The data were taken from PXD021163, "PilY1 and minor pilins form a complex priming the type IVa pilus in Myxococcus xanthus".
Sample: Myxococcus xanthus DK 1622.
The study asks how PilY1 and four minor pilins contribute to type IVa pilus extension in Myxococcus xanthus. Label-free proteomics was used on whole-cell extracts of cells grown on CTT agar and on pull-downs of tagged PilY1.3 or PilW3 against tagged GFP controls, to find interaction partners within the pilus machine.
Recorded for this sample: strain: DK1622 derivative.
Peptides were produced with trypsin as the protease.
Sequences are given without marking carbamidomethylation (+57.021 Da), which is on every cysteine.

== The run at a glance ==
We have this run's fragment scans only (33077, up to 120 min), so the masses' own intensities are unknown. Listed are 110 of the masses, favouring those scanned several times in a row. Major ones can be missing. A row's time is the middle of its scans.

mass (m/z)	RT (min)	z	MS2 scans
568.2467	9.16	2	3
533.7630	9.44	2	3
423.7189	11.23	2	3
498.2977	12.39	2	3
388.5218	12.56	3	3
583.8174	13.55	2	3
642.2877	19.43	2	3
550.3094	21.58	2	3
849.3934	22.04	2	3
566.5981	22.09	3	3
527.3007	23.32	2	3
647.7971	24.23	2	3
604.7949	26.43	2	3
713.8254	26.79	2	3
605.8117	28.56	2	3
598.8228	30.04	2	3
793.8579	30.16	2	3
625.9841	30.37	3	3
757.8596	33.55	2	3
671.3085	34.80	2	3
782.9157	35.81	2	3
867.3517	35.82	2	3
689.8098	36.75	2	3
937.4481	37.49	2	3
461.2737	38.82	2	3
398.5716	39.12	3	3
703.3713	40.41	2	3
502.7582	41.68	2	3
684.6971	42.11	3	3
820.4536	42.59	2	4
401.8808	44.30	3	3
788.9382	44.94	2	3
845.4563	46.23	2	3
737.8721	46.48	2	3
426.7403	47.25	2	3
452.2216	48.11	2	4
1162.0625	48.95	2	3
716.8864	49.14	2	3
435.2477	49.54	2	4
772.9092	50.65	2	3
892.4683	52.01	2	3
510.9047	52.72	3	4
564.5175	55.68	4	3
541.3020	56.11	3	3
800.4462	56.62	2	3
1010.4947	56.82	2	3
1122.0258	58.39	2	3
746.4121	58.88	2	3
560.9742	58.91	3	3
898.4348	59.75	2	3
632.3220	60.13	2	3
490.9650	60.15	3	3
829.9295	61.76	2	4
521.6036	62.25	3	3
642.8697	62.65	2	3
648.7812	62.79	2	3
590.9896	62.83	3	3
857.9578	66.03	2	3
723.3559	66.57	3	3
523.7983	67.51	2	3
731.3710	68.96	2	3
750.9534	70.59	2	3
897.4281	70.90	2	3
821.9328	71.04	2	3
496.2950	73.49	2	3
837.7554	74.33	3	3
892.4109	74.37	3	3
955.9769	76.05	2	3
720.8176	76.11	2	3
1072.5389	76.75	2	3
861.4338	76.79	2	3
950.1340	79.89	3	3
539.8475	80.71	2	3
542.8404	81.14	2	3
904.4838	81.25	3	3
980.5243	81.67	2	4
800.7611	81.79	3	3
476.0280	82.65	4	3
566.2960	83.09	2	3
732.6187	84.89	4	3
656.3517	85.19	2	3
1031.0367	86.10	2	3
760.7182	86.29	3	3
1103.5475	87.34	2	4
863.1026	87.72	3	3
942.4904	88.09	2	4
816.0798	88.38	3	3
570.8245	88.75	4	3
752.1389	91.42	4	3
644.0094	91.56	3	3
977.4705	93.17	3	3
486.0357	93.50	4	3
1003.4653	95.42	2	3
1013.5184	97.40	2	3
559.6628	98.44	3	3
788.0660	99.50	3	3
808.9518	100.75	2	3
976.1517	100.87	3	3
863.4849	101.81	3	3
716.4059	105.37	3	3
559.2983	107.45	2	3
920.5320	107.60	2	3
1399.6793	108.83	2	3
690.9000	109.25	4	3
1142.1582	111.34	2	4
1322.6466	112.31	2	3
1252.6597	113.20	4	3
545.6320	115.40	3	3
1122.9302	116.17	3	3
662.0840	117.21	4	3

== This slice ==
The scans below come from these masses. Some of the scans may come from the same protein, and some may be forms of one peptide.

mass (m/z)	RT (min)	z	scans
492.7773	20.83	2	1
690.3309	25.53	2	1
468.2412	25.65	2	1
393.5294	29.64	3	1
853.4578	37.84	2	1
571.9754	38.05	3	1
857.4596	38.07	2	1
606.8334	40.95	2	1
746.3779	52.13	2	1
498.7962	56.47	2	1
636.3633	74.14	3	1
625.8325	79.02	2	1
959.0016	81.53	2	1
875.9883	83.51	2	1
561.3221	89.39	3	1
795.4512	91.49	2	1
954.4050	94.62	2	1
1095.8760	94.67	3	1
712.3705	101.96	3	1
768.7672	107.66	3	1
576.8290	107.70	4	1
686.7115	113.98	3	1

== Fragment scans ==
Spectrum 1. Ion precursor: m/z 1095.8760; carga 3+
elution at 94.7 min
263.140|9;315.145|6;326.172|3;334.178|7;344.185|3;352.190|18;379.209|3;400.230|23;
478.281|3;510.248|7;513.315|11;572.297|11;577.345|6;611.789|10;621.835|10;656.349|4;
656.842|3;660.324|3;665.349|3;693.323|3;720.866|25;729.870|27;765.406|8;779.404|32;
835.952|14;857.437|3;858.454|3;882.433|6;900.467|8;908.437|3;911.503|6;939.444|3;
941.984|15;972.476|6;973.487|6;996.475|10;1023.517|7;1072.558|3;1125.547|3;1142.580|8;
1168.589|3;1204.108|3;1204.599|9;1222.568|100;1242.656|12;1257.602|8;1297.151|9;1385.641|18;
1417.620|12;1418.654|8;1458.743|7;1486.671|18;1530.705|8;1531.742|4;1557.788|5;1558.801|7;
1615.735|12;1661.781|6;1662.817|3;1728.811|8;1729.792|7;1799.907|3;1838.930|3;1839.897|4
Top hit: LGGHLVSGHVDAVSEVLETYPEGGSWVMGFR
Match probability: 98%
From: Riboflavin synthase (ribE, Q1D348)
Explained peaks: y3 (379.209) | y4 (510.248) | y7 (882.433) | y8 (939.444) | y9 (996.475) | y11 (1222.568) | y11²⁺ (611.789) | y12 (1385.641) | y12²⁺ (693.323) | y13 (1486.671) | y14 (1615.735) | y15 (1728.811) | b5 (478.281) | b6 (577.345) | b9 (858.454) | b11 (1072.558) | b12²⁺ (572.297) | b13 (1242.656) | b13²⁺ (621.835) | b14²⁺ (665.349) | b15 (1458.743) | b15²⁺ (729.870) | b16 (1557.788) | b16²⁺ (779.404) | b17²⁺ (835.952) | b18 (1799.907) | b18²⁺ (900.467) | b14-H2O²⁺ (656.349) | b15-H2O²⁺ (720.866) | b19-H2O²⁺ (941.984) | b20-H2O²⁺ (1023.517) | int LET-H2O (326.172) | int LET (344.185) | b16 M+1 (1558.801)
Probable co-eluting peptide: TLWQMLCDGIDATGDIPAGR (2+, m/z 1095.53): y4 (400.230) | y5 (513.315) | y10 (972.476) | y12 (1142.580) | y13 (1257.602)

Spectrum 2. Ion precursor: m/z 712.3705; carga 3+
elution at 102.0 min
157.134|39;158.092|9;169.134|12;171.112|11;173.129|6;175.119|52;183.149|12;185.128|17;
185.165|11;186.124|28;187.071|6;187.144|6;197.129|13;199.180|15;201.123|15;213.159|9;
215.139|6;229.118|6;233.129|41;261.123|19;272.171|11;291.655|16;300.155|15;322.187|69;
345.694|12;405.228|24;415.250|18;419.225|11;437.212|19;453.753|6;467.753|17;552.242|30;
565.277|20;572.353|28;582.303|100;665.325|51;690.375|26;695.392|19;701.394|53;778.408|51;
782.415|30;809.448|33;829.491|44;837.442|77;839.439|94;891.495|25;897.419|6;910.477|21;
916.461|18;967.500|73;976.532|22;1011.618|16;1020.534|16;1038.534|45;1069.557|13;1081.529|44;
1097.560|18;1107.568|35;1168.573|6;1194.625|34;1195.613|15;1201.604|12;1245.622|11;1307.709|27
Top hit: LRLFCFPYAGAGSLPYFR
Match probability: 99%
From: Thioesterase (MXAN_4290, Q1D4F8)
Explained peaks: y1 (175.119) | y2 (322.187) | y4 (582.303) | y4²⁺ (291.655) | y5 (695.392) | y6 (782.415) | y7 (839.439) | y8 (910.477) | y9 (967.500) | y10 (1038.534) | y11 (1201.604) | b5 (690.375) | b5²⁺ (345.694) | b6 (837.442) | b6²⁺ (419.225) | b7²⁺ (467.753) | b8 (1097.560) | y1-NH3 (158.092) | y4-NH3 (565.277) | y10-H2O (1020.534) | a6 (809.448) | a8 (1069.557) | int SL-CO (173.129) | int SL (201.123) | int PY-CO (233.129) | int PY (261.123)

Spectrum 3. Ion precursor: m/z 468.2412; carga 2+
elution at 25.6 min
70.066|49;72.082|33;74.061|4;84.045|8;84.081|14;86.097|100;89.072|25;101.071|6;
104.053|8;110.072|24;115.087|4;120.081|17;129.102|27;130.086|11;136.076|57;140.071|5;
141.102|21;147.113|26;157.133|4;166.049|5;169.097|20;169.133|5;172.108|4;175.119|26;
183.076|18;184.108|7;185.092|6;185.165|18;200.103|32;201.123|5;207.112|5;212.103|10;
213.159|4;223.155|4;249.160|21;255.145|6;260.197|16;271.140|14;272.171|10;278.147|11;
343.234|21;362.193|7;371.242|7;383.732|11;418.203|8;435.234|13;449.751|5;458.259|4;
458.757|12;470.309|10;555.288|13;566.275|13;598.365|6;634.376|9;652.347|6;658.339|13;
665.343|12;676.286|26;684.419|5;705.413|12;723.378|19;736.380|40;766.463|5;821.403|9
Top hit: AQAVMPYR
Match probability: 98%
From: Chaperone protein DnaK (MXAN_2747, Q1D8Q9)
Explained peaks: y1 (175.119) | y3 (435.234) | y4 (566.275) | y5 (665.343) | y6 (736.380) | b2 (200.103) | b3 (271.140) | y3-NH3 (418.203) | b2-NH3 (183.076) | a2 (172.108) | P immonium (70.066) | V immonium (72.082) | Q-NH3 immonium (84.045) | Q immonium (101.071) | M immonium (104.053) | Y immonium (136.076)

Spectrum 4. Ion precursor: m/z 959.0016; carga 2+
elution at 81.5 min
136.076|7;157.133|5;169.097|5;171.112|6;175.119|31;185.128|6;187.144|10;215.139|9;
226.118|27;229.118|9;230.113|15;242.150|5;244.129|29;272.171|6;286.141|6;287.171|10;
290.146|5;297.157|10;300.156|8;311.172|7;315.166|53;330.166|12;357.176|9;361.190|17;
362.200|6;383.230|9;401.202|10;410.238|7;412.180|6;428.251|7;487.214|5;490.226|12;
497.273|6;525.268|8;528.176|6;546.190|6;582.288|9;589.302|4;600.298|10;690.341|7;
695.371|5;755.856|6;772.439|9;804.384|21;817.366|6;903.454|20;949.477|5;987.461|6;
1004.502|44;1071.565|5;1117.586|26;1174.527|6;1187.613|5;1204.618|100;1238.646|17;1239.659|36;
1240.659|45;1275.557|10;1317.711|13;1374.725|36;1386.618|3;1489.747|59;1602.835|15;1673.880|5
Top hit: GSVAIDGISLTVNTVEADR
Match probability: 99%
From: Riboflavin synthase (ribE, Q1D348)
Explained peaks: y1 (175.119) | y2 (290.146) | y4 (490.226) | y6 (690.341) | y7 (804.384) | y8 (903.454) | y9 (1004.502) | y10 (1117.586) | y11 (1204.618) | y12 (1317.711) | y13 (1374.725) | y14 (1489.747) | y15 (1602.835) | y16 (1673.880) | b3 (244.129) | b4 (315.166) | b5 (428.251) | b7 (600.298) | b3-H2O (226.118) | b4-H2O (297.157) | b5-H2O (410.238) | b6-H2O (525.268) | b7-H2O (582.288) | b8-H2O (695.371) | a4 (287.171) | int AI-CO (157.133) | int VA (171.112) | int AI (185.128) | int LT-CO (187.144) | int LT (215.139) | int ID (229.118) | int IDG (286.141) | int AID (300.156) | int TVE (330.166) | int AIDG (357.176) | int TVEA (401.202)

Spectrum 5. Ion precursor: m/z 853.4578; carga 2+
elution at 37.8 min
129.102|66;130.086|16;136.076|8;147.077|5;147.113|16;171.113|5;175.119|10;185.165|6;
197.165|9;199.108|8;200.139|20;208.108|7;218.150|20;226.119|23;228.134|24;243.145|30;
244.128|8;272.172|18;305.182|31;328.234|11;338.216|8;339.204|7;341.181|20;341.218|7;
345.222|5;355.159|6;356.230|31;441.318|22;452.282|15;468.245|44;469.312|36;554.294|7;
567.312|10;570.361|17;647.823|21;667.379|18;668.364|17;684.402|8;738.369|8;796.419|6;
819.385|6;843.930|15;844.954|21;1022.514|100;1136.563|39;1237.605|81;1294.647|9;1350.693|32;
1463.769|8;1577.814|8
Top hit: KNIITNPEQTVYSAK
Match probability: 99%
From: Chaperone protein DnaK (MXAN_2747, Q1D8Q9)
Explained peaks: y1 (147.113) | y2 (218.150) | y3 (305.182) | y4 (468.245) | y5 (567.312) | y6 (668.364) | y7 (796.419) | y9 (1022.514) | y10 (1136.563) | y11 (1237.605) | y12 (1350.693) | y13 (1463.769) | y14 (1577.814) | b2 (243.145) | b3 (356.230) | b4 (469.312) | b5 (570.361) | b6 (684.402) | y1-H2O (129.102) | y1-NH3 (130.086) | y2-H2O (200.139) | b2-NH3 (226.119) | b3-H2O (338.216) | b3-NH3 (339.204) | b4-NH3 (452.282) | b6-NH3 (667.379) | a3 (328.234) | a4 (441.318) | parent-NH3²⁺ (844.954) | int NI (228.134) | int NII (341.218) | int PEQ (355.159) | Y immonium (136.076)

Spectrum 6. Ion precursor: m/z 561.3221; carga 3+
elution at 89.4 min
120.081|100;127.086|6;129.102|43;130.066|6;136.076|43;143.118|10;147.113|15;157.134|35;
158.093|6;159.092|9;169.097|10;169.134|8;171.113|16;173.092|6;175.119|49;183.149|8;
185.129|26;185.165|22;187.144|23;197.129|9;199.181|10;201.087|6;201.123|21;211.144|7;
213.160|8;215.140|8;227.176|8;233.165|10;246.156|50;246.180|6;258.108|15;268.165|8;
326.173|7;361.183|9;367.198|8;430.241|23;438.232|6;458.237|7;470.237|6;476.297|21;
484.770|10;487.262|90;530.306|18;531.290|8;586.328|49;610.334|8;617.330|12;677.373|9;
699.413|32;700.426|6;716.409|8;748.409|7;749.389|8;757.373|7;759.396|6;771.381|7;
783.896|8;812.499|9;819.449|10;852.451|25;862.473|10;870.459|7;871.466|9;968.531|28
Top hit: LTAADIDAVILVGGPTR
Match probability: 99%
From: Chaperone protein DnaK (MXAN_2747, Q1D8Q9)
Explained peaks: y1 (175.119) | y4 (430.241) | y5 (487.262) | y6 (586.328) | y7 (699.413) | y8 (812.499) | b2 (215.140) | b8 (771.381) | b9 (870.459) | y1-NH3 (158.093) | y5-NH3 (470.237) | b2-H2O (197.129) | b3-H2O (268.165) | b9-H2O (852.451) | a2 (187.144) | int AAD (258.108)

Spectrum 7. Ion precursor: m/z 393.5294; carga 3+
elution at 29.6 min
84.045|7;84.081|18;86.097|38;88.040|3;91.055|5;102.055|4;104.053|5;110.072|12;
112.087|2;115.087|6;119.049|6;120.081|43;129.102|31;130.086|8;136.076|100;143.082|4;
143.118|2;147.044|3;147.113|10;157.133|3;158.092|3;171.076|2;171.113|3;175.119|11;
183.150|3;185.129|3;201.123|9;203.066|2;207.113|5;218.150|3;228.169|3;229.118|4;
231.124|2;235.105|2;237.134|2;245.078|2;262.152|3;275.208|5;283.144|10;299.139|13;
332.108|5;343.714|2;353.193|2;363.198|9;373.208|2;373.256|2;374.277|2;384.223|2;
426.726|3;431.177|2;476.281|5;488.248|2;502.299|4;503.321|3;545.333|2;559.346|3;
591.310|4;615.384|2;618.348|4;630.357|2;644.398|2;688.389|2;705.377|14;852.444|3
Top hit: YYFSDEVKK
Match probability: 99%
From: Chaperone protein DnaK (MXAN_2747, Q1D8Q9)
Explained peaks: y1 (147.113) | y2 (275.208) | y3 (374.277) | y4 (503.321) | y5 (618.348) | y6 (705.377) | y6²⁺ (353.193) | y7 (852.444) | y7²⁺ (426.726) | y1-H2O (129.102) | y1-NH3 (130.086) | a2 (299.139) | int EV-CO (201.123) | int SD (203.066) | int VK (228.169) | int EV (229.118) | int DE (245.078) | int SDE (332.108) | int SDEV (431.177) | E-H2O immonium (84.045) | K-NH3 immonium (84.081) | D immonium (88.040) | E immonium (102.055) | F immonium (120.081) | Y immonium (136.076)

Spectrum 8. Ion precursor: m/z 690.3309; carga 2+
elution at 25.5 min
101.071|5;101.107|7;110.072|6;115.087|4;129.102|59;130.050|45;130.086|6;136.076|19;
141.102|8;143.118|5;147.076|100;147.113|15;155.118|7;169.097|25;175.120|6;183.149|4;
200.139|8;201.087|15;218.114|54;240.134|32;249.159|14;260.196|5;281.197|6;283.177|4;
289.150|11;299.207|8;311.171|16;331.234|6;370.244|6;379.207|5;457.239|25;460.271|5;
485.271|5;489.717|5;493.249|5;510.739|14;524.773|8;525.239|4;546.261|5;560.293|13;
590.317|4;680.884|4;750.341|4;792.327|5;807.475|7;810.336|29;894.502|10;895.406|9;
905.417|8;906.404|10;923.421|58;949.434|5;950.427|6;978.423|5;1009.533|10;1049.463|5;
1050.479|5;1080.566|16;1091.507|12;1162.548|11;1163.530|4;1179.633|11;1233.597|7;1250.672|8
Top hit: LAGHNSDDLPAAAQ
Match probability: 99%
From: Chaperone protein DnaK (MXAN_2747, Q1D8Q9)
Explained peaks: y1 (147.076) | y2 (218.114) | y3 (289.150) | y5 (457.239) | b4 (379.207) | b5 (493.249) | b8 (810.336) | b9 (923.421) | b10²⁺ (510.739) | b11 (1091.507) | b11²⁺ (546.261) | b12 (1162.548) | b13 (1233.597) | y1-NH3 (130.050) | y2-NH3 (201.087) | b8-H2O (792.327) | b9-H2O (905.417) | int PA-CO (141.102) | int PA (169.097) | int PAA (240.134) | int PAAA (311.171) | Q immonium (101.071) | H immonium (110.072)
Probable co-eluting peptide: KAVADSPHLEALK (2+, m/z 689.89): y1 (147.113) | b2 (200.139) | y2 (260.196) | b3 (299.207) | y3 (331.234) | b4 (370.244) | b5 (485.271) | y7 (807.475) | y8 (894.502) | y9 (1009.533) | y10 (1080.566) | y11 (1179.633) | y12 (1250.672)

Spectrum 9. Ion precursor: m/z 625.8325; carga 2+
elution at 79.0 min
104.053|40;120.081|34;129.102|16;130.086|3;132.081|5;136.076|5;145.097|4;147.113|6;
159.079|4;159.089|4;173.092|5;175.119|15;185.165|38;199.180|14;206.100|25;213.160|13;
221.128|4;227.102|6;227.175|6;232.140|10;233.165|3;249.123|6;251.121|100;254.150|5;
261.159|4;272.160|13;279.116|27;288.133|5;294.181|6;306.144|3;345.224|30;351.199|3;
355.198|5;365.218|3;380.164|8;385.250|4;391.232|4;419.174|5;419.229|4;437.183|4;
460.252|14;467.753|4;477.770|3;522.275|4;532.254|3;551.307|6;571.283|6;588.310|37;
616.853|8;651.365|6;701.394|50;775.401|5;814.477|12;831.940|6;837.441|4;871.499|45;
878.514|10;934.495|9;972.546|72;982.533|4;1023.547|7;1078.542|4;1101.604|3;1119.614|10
Top hit: MFTGLIQDLGR
Match probability: 99%
From: Riboflavin synthase (ribE, Q1D348)
Explained peaks: y1 (175.119) | y2 (232.140) | y3 (345.224) | y4 (460.252) | y5 (588.310) | y6 (701.394) | y6²⁺ (351.199) | y7 (814.477) | y8 (871.499) | y9 (972.546) | y10 (1119.614) | b2 (279.116) | b3 (380.164) | b4 (437.183) | y5-NH3 (571.283) | y9-H2O²⁺ (477.770) | y10-H2O (1101.604) | y10-H2O²⁺ (551.307) | b4-H2O (419.174) | b5-H2O (532.254) | a2 (251.121) | int LI-CO (199.180) | int FT-CO (221.128) | int LI (227.175) | int FT (249.123) | int TGL-H2O (254.150) | int TGL (272.160) | int FTG-H2O (288.133) | int FTG (306.144) | int FTGL (419.229) | M immonium (104.053) | F immonium (120.081)

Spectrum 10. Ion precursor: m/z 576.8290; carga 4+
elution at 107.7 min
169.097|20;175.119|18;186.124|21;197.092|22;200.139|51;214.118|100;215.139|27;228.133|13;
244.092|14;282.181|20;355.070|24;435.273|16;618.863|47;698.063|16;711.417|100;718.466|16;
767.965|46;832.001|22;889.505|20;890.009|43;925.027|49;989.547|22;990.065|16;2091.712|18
Top hit: VNLEADQIGKYVARLFALQR
Match probability: 90%
From: Riboflavin synthase (ribE, Q1D348)
Explained peaks: y1 (175.119) | y10²⁺ (618.863) | y12²⁺ (711.417) | y13²⁺ (767.965) | y14²⁺ (832.001) | y15²⁺ (889.505) | y16²⁺ (925.027) | y17²⁺ (989.547) | b2 (214.118) | b2-NH3 (197.092) | a2 (186.124) | int NL-CO (200.139) | int NL (228.133) | int DQ (244.092) | y15²⁺ M+1 (890.009)

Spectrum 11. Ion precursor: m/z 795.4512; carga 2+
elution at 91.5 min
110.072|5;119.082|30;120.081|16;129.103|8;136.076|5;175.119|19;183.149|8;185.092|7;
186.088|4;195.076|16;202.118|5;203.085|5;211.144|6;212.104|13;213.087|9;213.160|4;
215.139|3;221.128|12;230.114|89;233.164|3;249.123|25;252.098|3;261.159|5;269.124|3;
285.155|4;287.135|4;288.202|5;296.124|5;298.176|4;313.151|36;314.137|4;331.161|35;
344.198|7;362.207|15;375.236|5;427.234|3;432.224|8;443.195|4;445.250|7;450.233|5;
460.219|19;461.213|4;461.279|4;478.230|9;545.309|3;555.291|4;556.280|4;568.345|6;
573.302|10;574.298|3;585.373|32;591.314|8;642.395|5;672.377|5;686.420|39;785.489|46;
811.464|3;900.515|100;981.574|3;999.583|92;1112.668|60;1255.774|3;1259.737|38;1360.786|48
Top hit: TQTFLVDVTPLSLR
Match probability: 99%
From: Chaperone protein DnaK (MXAN_2747, Q1D8Q9)
Explained peaks: y1 (175.119) | y2 (288.202) | y3 (375.236) | y5 (585.373) | y6 (686.420) | y7 (785.489) | y8 (900.515) | y9 (999.583) | y10 (1112.668) | y11 (1259.737) | y12 (1360.786) | b2 (230.114) | b3 (331.161) | b4 (478.230) | b5 (591.314) | y5-NH3 (568.345) | y9-H2O (981.574) | b2-H2O (212.104) | b2-NH3 (213.087) | b3-H2O (313.151) | b3-NH3 (314.137) | b4-H2O (460.219) | b5-H2O (573.302) | b6-H2O (672.377) | a2 (202.118) | a4 (450.233) | int PL-CO (183.149) | int PL (211.144) | int LV (213.160) | int TF-CO (221.128) | int FL-CO (233.164) | int TF (249.123) | int FL (261.159) | int VTP (298.176) | int TFL-H2O (344.198) | int TFL (362.207) | int TFLV (461.279) | F immonium (120.081)

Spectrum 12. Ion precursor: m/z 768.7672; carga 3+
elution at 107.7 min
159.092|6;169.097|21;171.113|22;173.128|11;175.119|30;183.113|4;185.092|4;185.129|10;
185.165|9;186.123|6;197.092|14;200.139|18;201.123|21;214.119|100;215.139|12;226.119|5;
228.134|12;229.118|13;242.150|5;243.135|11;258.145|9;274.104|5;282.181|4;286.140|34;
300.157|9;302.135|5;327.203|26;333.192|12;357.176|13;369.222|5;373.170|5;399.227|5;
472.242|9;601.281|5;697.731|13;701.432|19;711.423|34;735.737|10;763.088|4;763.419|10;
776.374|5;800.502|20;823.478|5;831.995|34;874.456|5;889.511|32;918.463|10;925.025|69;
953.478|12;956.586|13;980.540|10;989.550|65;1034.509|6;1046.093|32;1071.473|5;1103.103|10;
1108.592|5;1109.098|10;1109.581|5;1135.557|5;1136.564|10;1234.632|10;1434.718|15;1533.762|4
Same neutral mass as scan 10, in a different charge state and at about the same time. The peaks in common include scan 10's b2, y1, y12²⁺, y14²⁺, y15²⁺, y16²⁺ and y17²⁺.
Top hit: VNLEADQIGKYVARLFALQR
Match probability: 90%
From: Riboflavin synthase (ribE, Q1D348)
Explained peaks: y1 (175.119) | y12²⁺ (711.423) | y14²⁺ (831.995) | y15²⁺ (889.511) | y16²⁺ (925.025) | y17²⁺ (989.550) | y18²⁺ (1046.093) | y18³⁺ (697.731) | y19²⁺ (1103.103) | b2 (214.119) | b3 (327.203) | y14-NH3²⁺ (823.478) | y17-H2O²⁺ (980.540) | b2-NH3 (197.092) | a2 (186.123) | parent-NH3³⁺ (763.088) | int IG (171.113) | int AL (185.129) | int NL-CO (200.139) | int LE-CO (215.139) | int NL (228.134) | int QI (242.150) | int LE (243.135) | int NLE (357.176) | parent-NH3³⁺ M+1 (763.419)

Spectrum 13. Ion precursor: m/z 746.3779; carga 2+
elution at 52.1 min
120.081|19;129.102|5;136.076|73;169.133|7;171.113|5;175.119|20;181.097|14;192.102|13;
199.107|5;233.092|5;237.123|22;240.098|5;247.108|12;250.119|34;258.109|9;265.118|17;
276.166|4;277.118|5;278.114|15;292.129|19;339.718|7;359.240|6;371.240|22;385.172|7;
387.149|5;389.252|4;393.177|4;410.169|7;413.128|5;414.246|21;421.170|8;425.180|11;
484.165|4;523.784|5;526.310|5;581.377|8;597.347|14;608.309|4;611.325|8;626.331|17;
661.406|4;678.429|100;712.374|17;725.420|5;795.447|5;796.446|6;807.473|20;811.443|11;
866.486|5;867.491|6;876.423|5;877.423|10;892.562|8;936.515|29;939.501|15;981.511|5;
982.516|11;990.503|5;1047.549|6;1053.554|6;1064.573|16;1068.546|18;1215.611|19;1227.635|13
Top hit: YTYQEEPPLPVR
Match probability: 99%
From: Thioesterase (MXAN_4290, Q1D4F8)
Explained peaks: y1 (175.119) | y3 (371.240) | y5 (581.377) | y6 (678.429) | y6²⁺ (339.718) | y7 (807.473) | y8 (936.515) | y9 (1064.573) | y10 (1227.635) | b2 (265.118) | y6-NH3 (661.406) | y9-NH3 (1047.549) | y9-H2O²⁺ (523.784) | b2-H2O (247.108) | b3-H2O (410.169) | a2 (237.123) | int QE-H2O (240.098) | int QE (258.109) | int YQ (292.129) | int QEE (387.149) | int TYQ (393.177) | int YQE (421.170) | Y immonium (136.076)
Probable co-eluting peptide: NYFEQVDAHLTR (2+, m/z 746.86): y2 (276.166) | b2 (278.114) | y3 (389.252) | b3 (425.180) | y4 (526.310) | y5 (597.347) | y6 (712.374) | y7 (811.443) | y8 (939.501) | y9 (1068.546) | y10 (1215.611)

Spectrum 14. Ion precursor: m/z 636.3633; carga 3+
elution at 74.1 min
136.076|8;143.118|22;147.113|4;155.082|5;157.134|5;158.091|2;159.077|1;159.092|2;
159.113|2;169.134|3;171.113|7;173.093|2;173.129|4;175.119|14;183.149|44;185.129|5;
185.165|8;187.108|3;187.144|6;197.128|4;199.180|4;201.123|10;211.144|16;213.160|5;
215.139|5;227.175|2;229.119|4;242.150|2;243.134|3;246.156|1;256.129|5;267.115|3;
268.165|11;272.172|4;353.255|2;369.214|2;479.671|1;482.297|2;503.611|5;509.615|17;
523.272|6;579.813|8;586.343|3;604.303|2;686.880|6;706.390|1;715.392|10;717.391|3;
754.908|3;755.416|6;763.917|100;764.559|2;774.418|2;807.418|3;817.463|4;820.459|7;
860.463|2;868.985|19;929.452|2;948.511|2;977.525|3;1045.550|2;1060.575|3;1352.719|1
Top hit: GLPLPGTLLVSGSEAPSRR
Match probability: 99%
From: Thioesterase (MXAN_4290, Q1D4F8)
Explained peaks: y1 (175.119) | y5 (586.343) | y10²⁺ (523.272) | y11²⁺ (579.813) | y13²⁺ (686.880) | y15²⁺ (763.917) | y16²⁺ (820.459) | y17²⁺ (868.985) | b2 (171.113) | b3 (268.165) | y1-NH3 (158.091) | y14-H2O²⁺ (706.390) | y15-H2O²⁺ (754.908) | a2 (143.118) | int PG (155.082) | int GT (159.077) | int VS-CO (159.113) | int LP-CO (183.149) | int LV-CO (185.165) | int VS (187.108) | int TL-CO (187.144) | int TL-H2O (197.128) | int LL-CO (199.180) | int LP (211.144) | int LV (213.160) | int TL (215.139) | int LL (227.175) | int PGT (256.129) | int LPGT (369.214) | int PGTLL (482.297)

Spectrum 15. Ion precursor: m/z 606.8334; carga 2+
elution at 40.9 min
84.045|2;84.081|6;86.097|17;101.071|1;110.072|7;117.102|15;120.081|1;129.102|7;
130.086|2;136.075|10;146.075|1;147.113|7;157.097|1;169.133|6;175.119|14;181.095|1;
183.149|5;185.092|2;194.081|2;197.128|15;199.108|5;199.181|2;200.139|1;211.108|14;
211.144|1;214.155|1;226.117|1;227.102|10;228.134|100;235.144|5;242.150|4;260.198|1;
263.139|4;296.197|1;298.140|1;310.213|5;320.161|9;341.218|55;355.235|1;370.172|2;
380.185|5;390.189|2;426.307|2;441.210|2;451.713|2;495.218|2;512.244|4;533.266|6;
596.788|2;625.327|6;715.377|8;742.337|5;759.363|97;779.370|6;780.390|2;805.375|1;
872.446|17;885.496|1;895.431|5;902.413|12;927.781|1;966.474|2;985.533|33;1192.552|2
Top hit: VQLIPETQER
Match probability: 99%
From: Riboflavin synthase (ribE, Q1D348)
Explained peaks: y1 (175.119) | y4 (533.266) | y6 (759.363) | y6²⁺ (380.185) | y7 (872.446) | y8 (985.533) | b2 (228.134) | b3 (341.218) | y6-NH3 (742.337) | b2-NH3 (211.108) | a2 (200.139) | int IP-CO (183.149) | int PE-CO (199.108) | int IP (211.144) | int QL-CO (214.155) | int PE (227.102) | int QL (242.150) | int QLI (355.235) | E-H2O immonium (84.045) | L/I immonium (86.097) | Q immonium (101.071)

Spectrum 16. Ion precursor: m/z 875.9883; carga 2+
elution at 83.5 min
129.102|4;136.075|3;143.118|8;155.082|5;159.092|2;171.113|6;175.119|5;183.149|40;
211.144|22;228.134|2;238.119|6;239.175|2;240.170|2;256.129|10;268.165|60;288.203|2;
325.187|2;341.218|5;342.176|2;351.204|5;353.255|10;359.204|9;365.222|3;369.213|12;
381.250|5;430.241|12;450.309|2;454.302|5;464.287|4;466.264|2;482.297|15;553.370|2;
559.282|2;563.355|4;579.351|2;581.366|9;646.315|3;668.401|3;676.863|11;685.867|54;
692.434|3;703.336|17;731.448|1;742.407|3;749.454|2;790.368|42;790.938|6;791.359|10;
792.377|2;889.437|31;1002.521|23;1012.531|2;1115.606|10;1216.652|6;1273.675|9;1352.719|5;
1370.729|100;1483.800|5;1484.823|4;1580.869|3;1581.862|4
Relative to scan 14, this peptide measures about 156.11 Da lighter. The peaks in common include that scan's b2, b3 and y1. Shifted by that mass, divided by the ion's charge: that scan's y5 to 430.241 (y4 here), y15²⁺ to 685.867 (y14²⁺ here), y16²⁺ to 742.407 (y15²⁺ here), y17²⁺ to 790.938 (y16²⁺ here).
Top hit: GLPLPGTLLVSGSEAPSR
Match probability: 99%
From: Thioesterase (MXAN_4290, Q1D4F8)
Explained peaks: y1 (175.119) | y3 (359.204) | y4 (430.241) | y5 (559.282) | y6 (646.315) | y7 (703.336) | y8 (790.368) | y9 (889.437) | y10 (1002.521) | y11 (1115.606) | y12 (1216.652) | y13 (1273.675) | y14 (1370.729) | y14²⁺ (685.867) | y15 (1483.800) | y15²⁺ (742.407) | y16 (1580.869) | y16²⁺ (790.938) | b2 (171.113) | b3 (268.165) | b4 (381.250) | b8 (749.454) | y3-NH3 (342.176) | y14-H2O (1352.719) | y14-H2O²⁺ (676.863) | b8-H2O (731.448) | a2 (143.118) | a3 (240.170) | a4 (353.255) | int PG (155.082) | int LP-CO (183.149) | int LP (211.144) | int PGT-H2O (238.119) | int PGT (256.129) | int LPGT (369.213) | int PLPGT (466.264) | int PGTLL (482.297) | int PLPGTL (579.351) | int PGTLLV (581.366) | y16 M+1 (1581.862)

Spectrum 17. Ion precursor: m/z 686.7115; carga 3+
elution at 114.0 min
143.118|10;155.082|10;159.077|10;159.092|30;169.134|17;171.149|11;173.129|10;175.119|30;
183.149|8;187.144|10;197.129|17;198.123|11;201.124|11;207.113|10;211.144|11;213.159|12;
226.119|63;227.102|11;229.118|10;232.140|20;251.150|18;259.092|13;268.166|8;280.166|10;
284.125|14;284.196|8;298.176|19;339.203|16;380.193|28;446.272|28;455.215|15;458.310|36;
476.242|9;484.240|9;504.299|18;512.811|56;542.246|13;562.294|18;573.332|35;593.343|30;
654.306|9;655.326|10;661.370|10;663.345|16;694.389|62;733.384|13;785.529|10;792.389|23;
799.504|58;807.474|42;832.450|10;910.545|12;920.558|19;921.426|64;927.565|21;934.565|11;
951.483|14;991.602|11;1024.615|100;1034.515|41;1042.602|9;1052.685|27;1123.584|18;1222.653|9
Top hit: LHEPSVEELPQLLDALVR
Match probability: 99%
From: Thioesterase (MXAN_4290, Q1D4F8)
Explained peaks: y1 (175.119) | y4 (458.310) | y5 (573.332) | y7 (799.504) | y8 (927.565) | y9 (1024.615) | y9²⁺ (512.811) | b2 (251.150) | b3 (380.193) | b6 (663.345) | b7 (792.389) | b8 (921.426) | b9 (1034.515) | y9-NH3²⁺ (504.299) | int LP-CO (183.149) | int PQ-CO (198.123) | int VE-CO (201.124) | int LP (211.144) | int LV (213.159) | int PQ (226.119) | int EP (227.102) | int VE (229.118) | int EE (259.092) | int ALV (284.196) | int LPQ (339.203) | int PSVEE (542.246) | int PSVEEL (655.326)

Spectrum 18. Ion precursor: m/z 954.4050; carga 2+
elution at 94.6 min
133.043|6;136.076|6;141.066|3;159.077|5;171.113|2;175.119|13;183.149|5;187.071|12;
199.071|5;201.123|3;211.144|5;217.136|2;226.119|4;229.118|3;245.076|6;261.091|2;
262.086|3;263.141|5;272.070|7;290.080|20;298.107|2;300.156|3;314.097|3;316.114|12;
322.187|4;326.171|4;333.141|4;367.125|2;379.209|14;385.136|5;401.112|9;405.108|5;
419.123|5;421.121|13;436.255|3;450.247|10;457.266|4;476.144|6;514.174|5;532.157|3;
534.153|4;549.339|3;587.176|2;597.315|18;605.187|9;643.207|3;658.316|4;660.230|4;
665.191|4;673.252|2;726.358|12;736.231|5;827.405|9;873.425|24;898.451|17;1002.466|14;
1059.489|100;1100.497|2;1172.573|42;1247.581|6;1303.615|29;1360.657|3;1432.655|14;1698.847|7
Top hit: ADECEMLGEFEFAGFR
Match probability: 99%
From: Chaperone protein DnaK (MXAN_2747, Q1D8Q9)
Explained peaks: y1 (175.119) | y2 (322.187) | y3 (379.209) | y4 (450.247) | y5 (597.315) | y6 (726.358) | y7 (873.425) | y8 (1002.466) | y9 (1059.489) | y10 (1172.573) | y11 (1303.615) | y12 (1432.655) | b2 (187.071) | b3 (316.114) | b4 (476.144) | b5 (605.187) | b6 (736.231) | b3-H2O (298.107) | b5-H2O (587.176) | a2 (159.077) | int LG (171.113) | int DE (245.076) | int EM (261.091) | int EC-CO (262.086) | int EC-H2O (272.070) | int EC (290.080) | int LGE (300.156) | int ECE-H2O (401.112) | int DEC (405.108) | int ECE (419.123) | int CEM (421.121) | int DECE (534.153) | C(cam) immonium (133.043)
Probable co-eluting peptide: IPPGAILFSADGVGYEFR (2+, m/z 955.00): b2 (211.144) | b5 (436.255) | b6 (549.339) | y7 (827.405) | y10 (1100.497) | y12 (1360.657) | y16 (1698.847)

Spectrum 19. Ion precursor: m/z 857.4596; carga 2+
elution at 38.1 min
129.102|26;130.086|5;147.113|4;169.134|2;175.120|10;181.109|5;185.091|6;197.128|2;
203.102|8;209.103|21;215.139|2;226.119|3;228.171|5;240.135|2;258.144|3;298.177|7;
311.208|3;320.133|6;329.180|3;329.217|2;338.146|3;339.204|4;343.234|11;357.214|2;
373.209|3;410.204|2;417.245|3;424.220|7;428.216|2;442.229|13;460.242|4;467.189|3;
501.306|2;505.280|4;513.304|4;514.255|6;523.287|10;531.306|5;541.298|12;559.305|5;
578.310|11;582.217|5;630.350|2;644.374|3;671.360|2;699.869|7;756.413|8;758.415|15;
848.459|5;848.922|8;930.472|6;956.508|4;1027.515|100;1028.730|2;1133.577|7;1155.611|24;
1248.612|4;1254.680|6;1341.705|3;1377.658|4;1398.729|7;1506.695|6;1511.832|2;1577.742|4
Top hit: TTLGSVKPGDQVNLER
Match probability: 99%
From: Riboflavin synthase (ribE, Q1D348)
Explained peaks: y1 (175.120) | y3 (417.245) | y5 (630.350) | y6 (758.415) | y8 (930.472) | y9 (1027.515) | y9²⁺ (514.255) | y10 (1155.611) | y10²⁺ (578.310) | y11 (1254.680) | y12 (1341.705) | y12²⁺ (671.360) | y13 (1398.729) | y13²⁺ (699.869) | y14 (1511.832) | y14²⁺ (756.413) | b2 (203.102) | b4 (373.209) | b5 (460.242) | b6 (559.305) | b10 (956.508) | b2-H2O (185.091) | b3-H2O (298.177) | b5-H2O (442.229) | b6-H2O (541.298) | parent-H2O²⁺ (848.459) | int TL-H2O (197.128) | int TL (215.139) | int VK (228.171) | int LGS-H2O (240.135) | int LGS (258.144) | int LGSV (357.214)

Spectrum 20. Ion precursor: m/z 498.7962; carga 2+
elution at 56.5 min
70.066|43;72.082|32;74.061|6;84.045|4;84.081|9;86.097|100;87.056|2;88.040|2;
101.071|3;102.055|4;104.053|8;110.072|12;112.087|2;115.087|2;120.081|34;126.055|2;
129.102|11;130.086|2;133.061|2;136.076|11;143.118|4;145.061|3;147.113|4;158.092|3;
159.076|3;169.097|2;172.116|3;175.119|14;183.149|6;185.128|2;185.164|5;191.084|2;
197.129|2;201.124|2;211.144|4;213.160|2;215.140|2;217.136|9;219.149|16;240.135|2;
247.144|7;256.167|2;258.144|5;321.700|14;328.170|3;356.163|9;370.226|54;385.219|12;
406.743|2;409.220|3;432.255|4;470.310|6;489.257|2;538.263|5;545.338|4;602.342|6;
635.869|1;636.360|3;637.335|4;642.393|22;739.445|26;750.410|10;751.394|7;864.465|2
Top hit: SGLPPLSGLR
Match probability: 99%
From: Thioesterase (MXAN_4290, Q1D4F8)
Explained peaks: y1 (175.119) | y4 (432.255) | y5 (545.338) | y6 (642.393) | y6²⁺ (321.700) | y7 (739.445) | y7²⁺ (370.226) | b2 (145.061) | b3 (258.144) | y1-NH3 (158.092) | b3-H2O (240.135) | int LP-CO (183.149) | int LS (201.124) | int LP (211.144) | P immonium (70.066) | L/I immonium (86.097) | R-NH3 immonium (112.087)

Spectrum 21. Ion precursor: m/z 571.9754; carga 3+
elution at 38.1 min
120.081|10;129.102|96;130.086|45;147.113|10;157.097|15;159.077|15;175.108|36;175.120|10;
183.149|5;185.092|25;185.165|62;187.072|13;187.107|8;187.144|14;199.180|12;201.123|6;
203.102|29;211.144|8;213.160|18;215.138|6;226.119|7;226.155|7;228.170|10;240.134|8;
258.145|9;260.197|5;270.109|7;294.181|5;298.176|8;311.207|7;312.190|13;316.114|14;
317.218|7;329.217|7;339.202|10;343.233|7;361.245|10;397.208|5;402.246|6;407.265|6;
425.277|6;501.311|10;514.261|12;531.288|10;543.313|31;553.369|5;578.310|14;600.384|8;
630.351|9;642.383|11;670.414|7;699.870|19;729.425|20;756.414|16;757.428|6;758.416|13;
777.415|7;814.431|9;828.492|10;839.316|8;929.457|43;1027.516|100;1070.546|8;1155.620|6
The same neutral mass as scan 19, in a different charge state and at about the same time. Shared peaks include that scan's y5, y6, y9, y9²⁺, y10, y10²⁺, y13²⁺ and y14²⁺.
Top hit: TTLGSVKPGDQVNLER
Match probability: 99%
From: Riboflavin synthase (ribE, Q1D348)
Explained peaks: y1 (175.120) | y4 (531.288) | y5 (630.351) | y6 (758.416) | y9 (1027.516) | y9²⁺ (514.261) | y10 (1155.620) | y10²⁺ (578.310) | y13²⁺ (699.870) | y14²⁺ (756.414) | b2 (203.102) | b2-H2O (185.092) | b3-H2O (298.176) | a2 (175.108) | int LGS-H2O (240.134) | int LGS (258.145) | int PGD (270.109)

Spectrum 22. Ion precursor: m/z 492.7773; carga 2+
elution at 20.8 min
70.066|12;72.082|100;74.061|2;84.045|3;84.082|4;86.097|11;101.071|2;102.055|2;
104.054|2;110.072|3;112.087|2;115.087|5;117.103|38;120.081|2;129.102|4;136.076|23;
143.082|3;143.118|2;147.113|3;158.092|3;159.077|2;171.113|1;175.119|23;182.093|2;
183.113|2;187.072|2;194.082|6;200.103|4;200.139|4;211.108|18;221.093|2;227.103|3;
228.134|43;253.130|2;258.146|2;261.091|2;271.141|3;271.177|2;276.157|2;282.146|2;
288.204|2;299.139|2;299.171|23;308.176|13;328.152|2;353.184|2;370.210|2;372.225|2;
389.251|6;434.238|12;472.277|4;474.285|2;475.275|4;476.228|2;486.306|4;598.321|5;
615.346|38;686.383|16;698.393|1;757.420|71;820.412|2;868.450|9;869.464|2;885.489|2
Top hit: VQAAPETLR
Match probability: 99%
From: Riboflavin synthase (ribE, Q1D348)
Explained peaks: y1 (175.119) | y2 (288.204) | y3 (389.251) | y5 (615.346) | y5²⁺ (308.176) | y6 (686.383) | y7 (757.420) | b2 (228.134) | b3 (299.171) | b4 (370.210) | y1-NH3 (158.092) | y3-NH3 (372.225) | y5-NH3 (598.321) | y8-NH3 (868.450) | y8-H2O²⁺ (434.238) | b2-NH3 (211.108) | b3-NH3 (282.146) | b4-NH3 (353.184) | a2 (200.139) | a3 (271.177) | int AA-CO (115.087) | int AA (143.082) | int QA (200.103) | int PE (227.103) | int QAA (271.141) | int PET (328.152) | P immonium (70.066) | V immonium (72.082) | T immonium (74.061) | E-H2O immonium (84.045) | L/I immonium (86.097) | Q immonium (101.071) | E immonium (102.055) | R-NH3 immonium (112.087)

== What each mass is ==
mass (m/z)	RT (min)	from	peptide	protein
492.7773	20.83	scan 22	VQAAPETLR	ribE
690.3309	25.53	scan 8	LAGHNSDDLPAAAQ	Chaperone protein DnaK (Q1D8Q9)
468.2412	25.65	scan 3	AQAVMPYR	Chaperone protein DnaK (Q1D8Q9)
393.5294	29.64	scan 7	YYFSDEVKK	Chaperone protein DnaK (Q1D8Q9)
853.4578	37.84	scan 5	KNIITNPEQTVYSAK	Chaperone protein DnaK (Q1D8Q9)
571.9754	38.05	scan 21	TTLGSVKPGDQVNLER	ribE
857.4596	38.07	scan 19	TTLGSVKPGDQVNLER	ribE
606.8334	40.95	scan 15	VQLIPETQER	ribE
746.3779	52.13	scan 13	YTYQEEPPLPVR	Thioesterase (Q1D4F8)
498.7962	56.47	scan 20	SGLPPLSGLR	Thioesterase (Q1D4F8)
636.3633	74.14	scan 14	GLPLPGTLLVSGSEAPSRR	Thioesterase (Q1D4F8)
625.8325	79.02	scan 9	MFTGLIQDLGR	ribE
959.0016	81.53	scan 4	GSVAIDGISLTVNTVEADR	ribE
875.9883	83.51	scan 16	GLPLPGTLLVSGSEAPSR	Thioesterase (Q1D4F8)
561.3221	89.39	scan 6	LTAADIDAVILVGGPTR	Chaperone protein DnaK (Q1D8Q9)
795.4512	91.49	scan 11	TQTFLVDVTPLSLR	Chaperone protein DnaK (Q1D8Q9)
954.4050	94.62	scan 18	ADECEMLGEFEFAGFR	Chaperone protein DnaK (Q1D8Q9)
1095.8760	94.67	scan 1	LGGHLVSGHVDAVSEVLETYPEGGSWVMGFR	ribE
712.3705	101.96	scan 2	LRLFCFPYAGAGSLPYFR	Thioesterase (Q1D4F8)
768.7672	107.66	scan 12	VNLEADQIGKYVARLFALQR	ribE
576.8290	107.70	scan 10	VNLEADQIGKYVARLFALQR	ribE
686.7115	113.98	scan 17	LHEPSVEELPQLLDALVR	Thioesterase (Q1D4F8)

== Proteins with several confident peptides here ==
- Scans 1, 4, 9, 10, 12, 15, 19, 21 and 22: 7 peptides of Riboflavin synthase (ribE, Q1D348). These scans cover residues 1-11, 59-67, 69-84, 92-122, 135-153, 156-165 and 177-196 of its 220 residues.
- Scans 2, 13, 14, 16, 17 and 20: 6 peptides of Thioesterase (MXAN_4290, Q1D4F8). These scans cover residues 26-43, 67-84, 117-145 and 188-199 of its 262 residues.
- Scans 3, 5, 6, 7, 8, 11 and 18: 7 peptides of Chaperone protein DnaK (MXAN_2747, Q1D8Q9). These scans cover residues 58-72, 78-94, 327-343, 385-398, 446-461 and 522-535 of its 535 residues.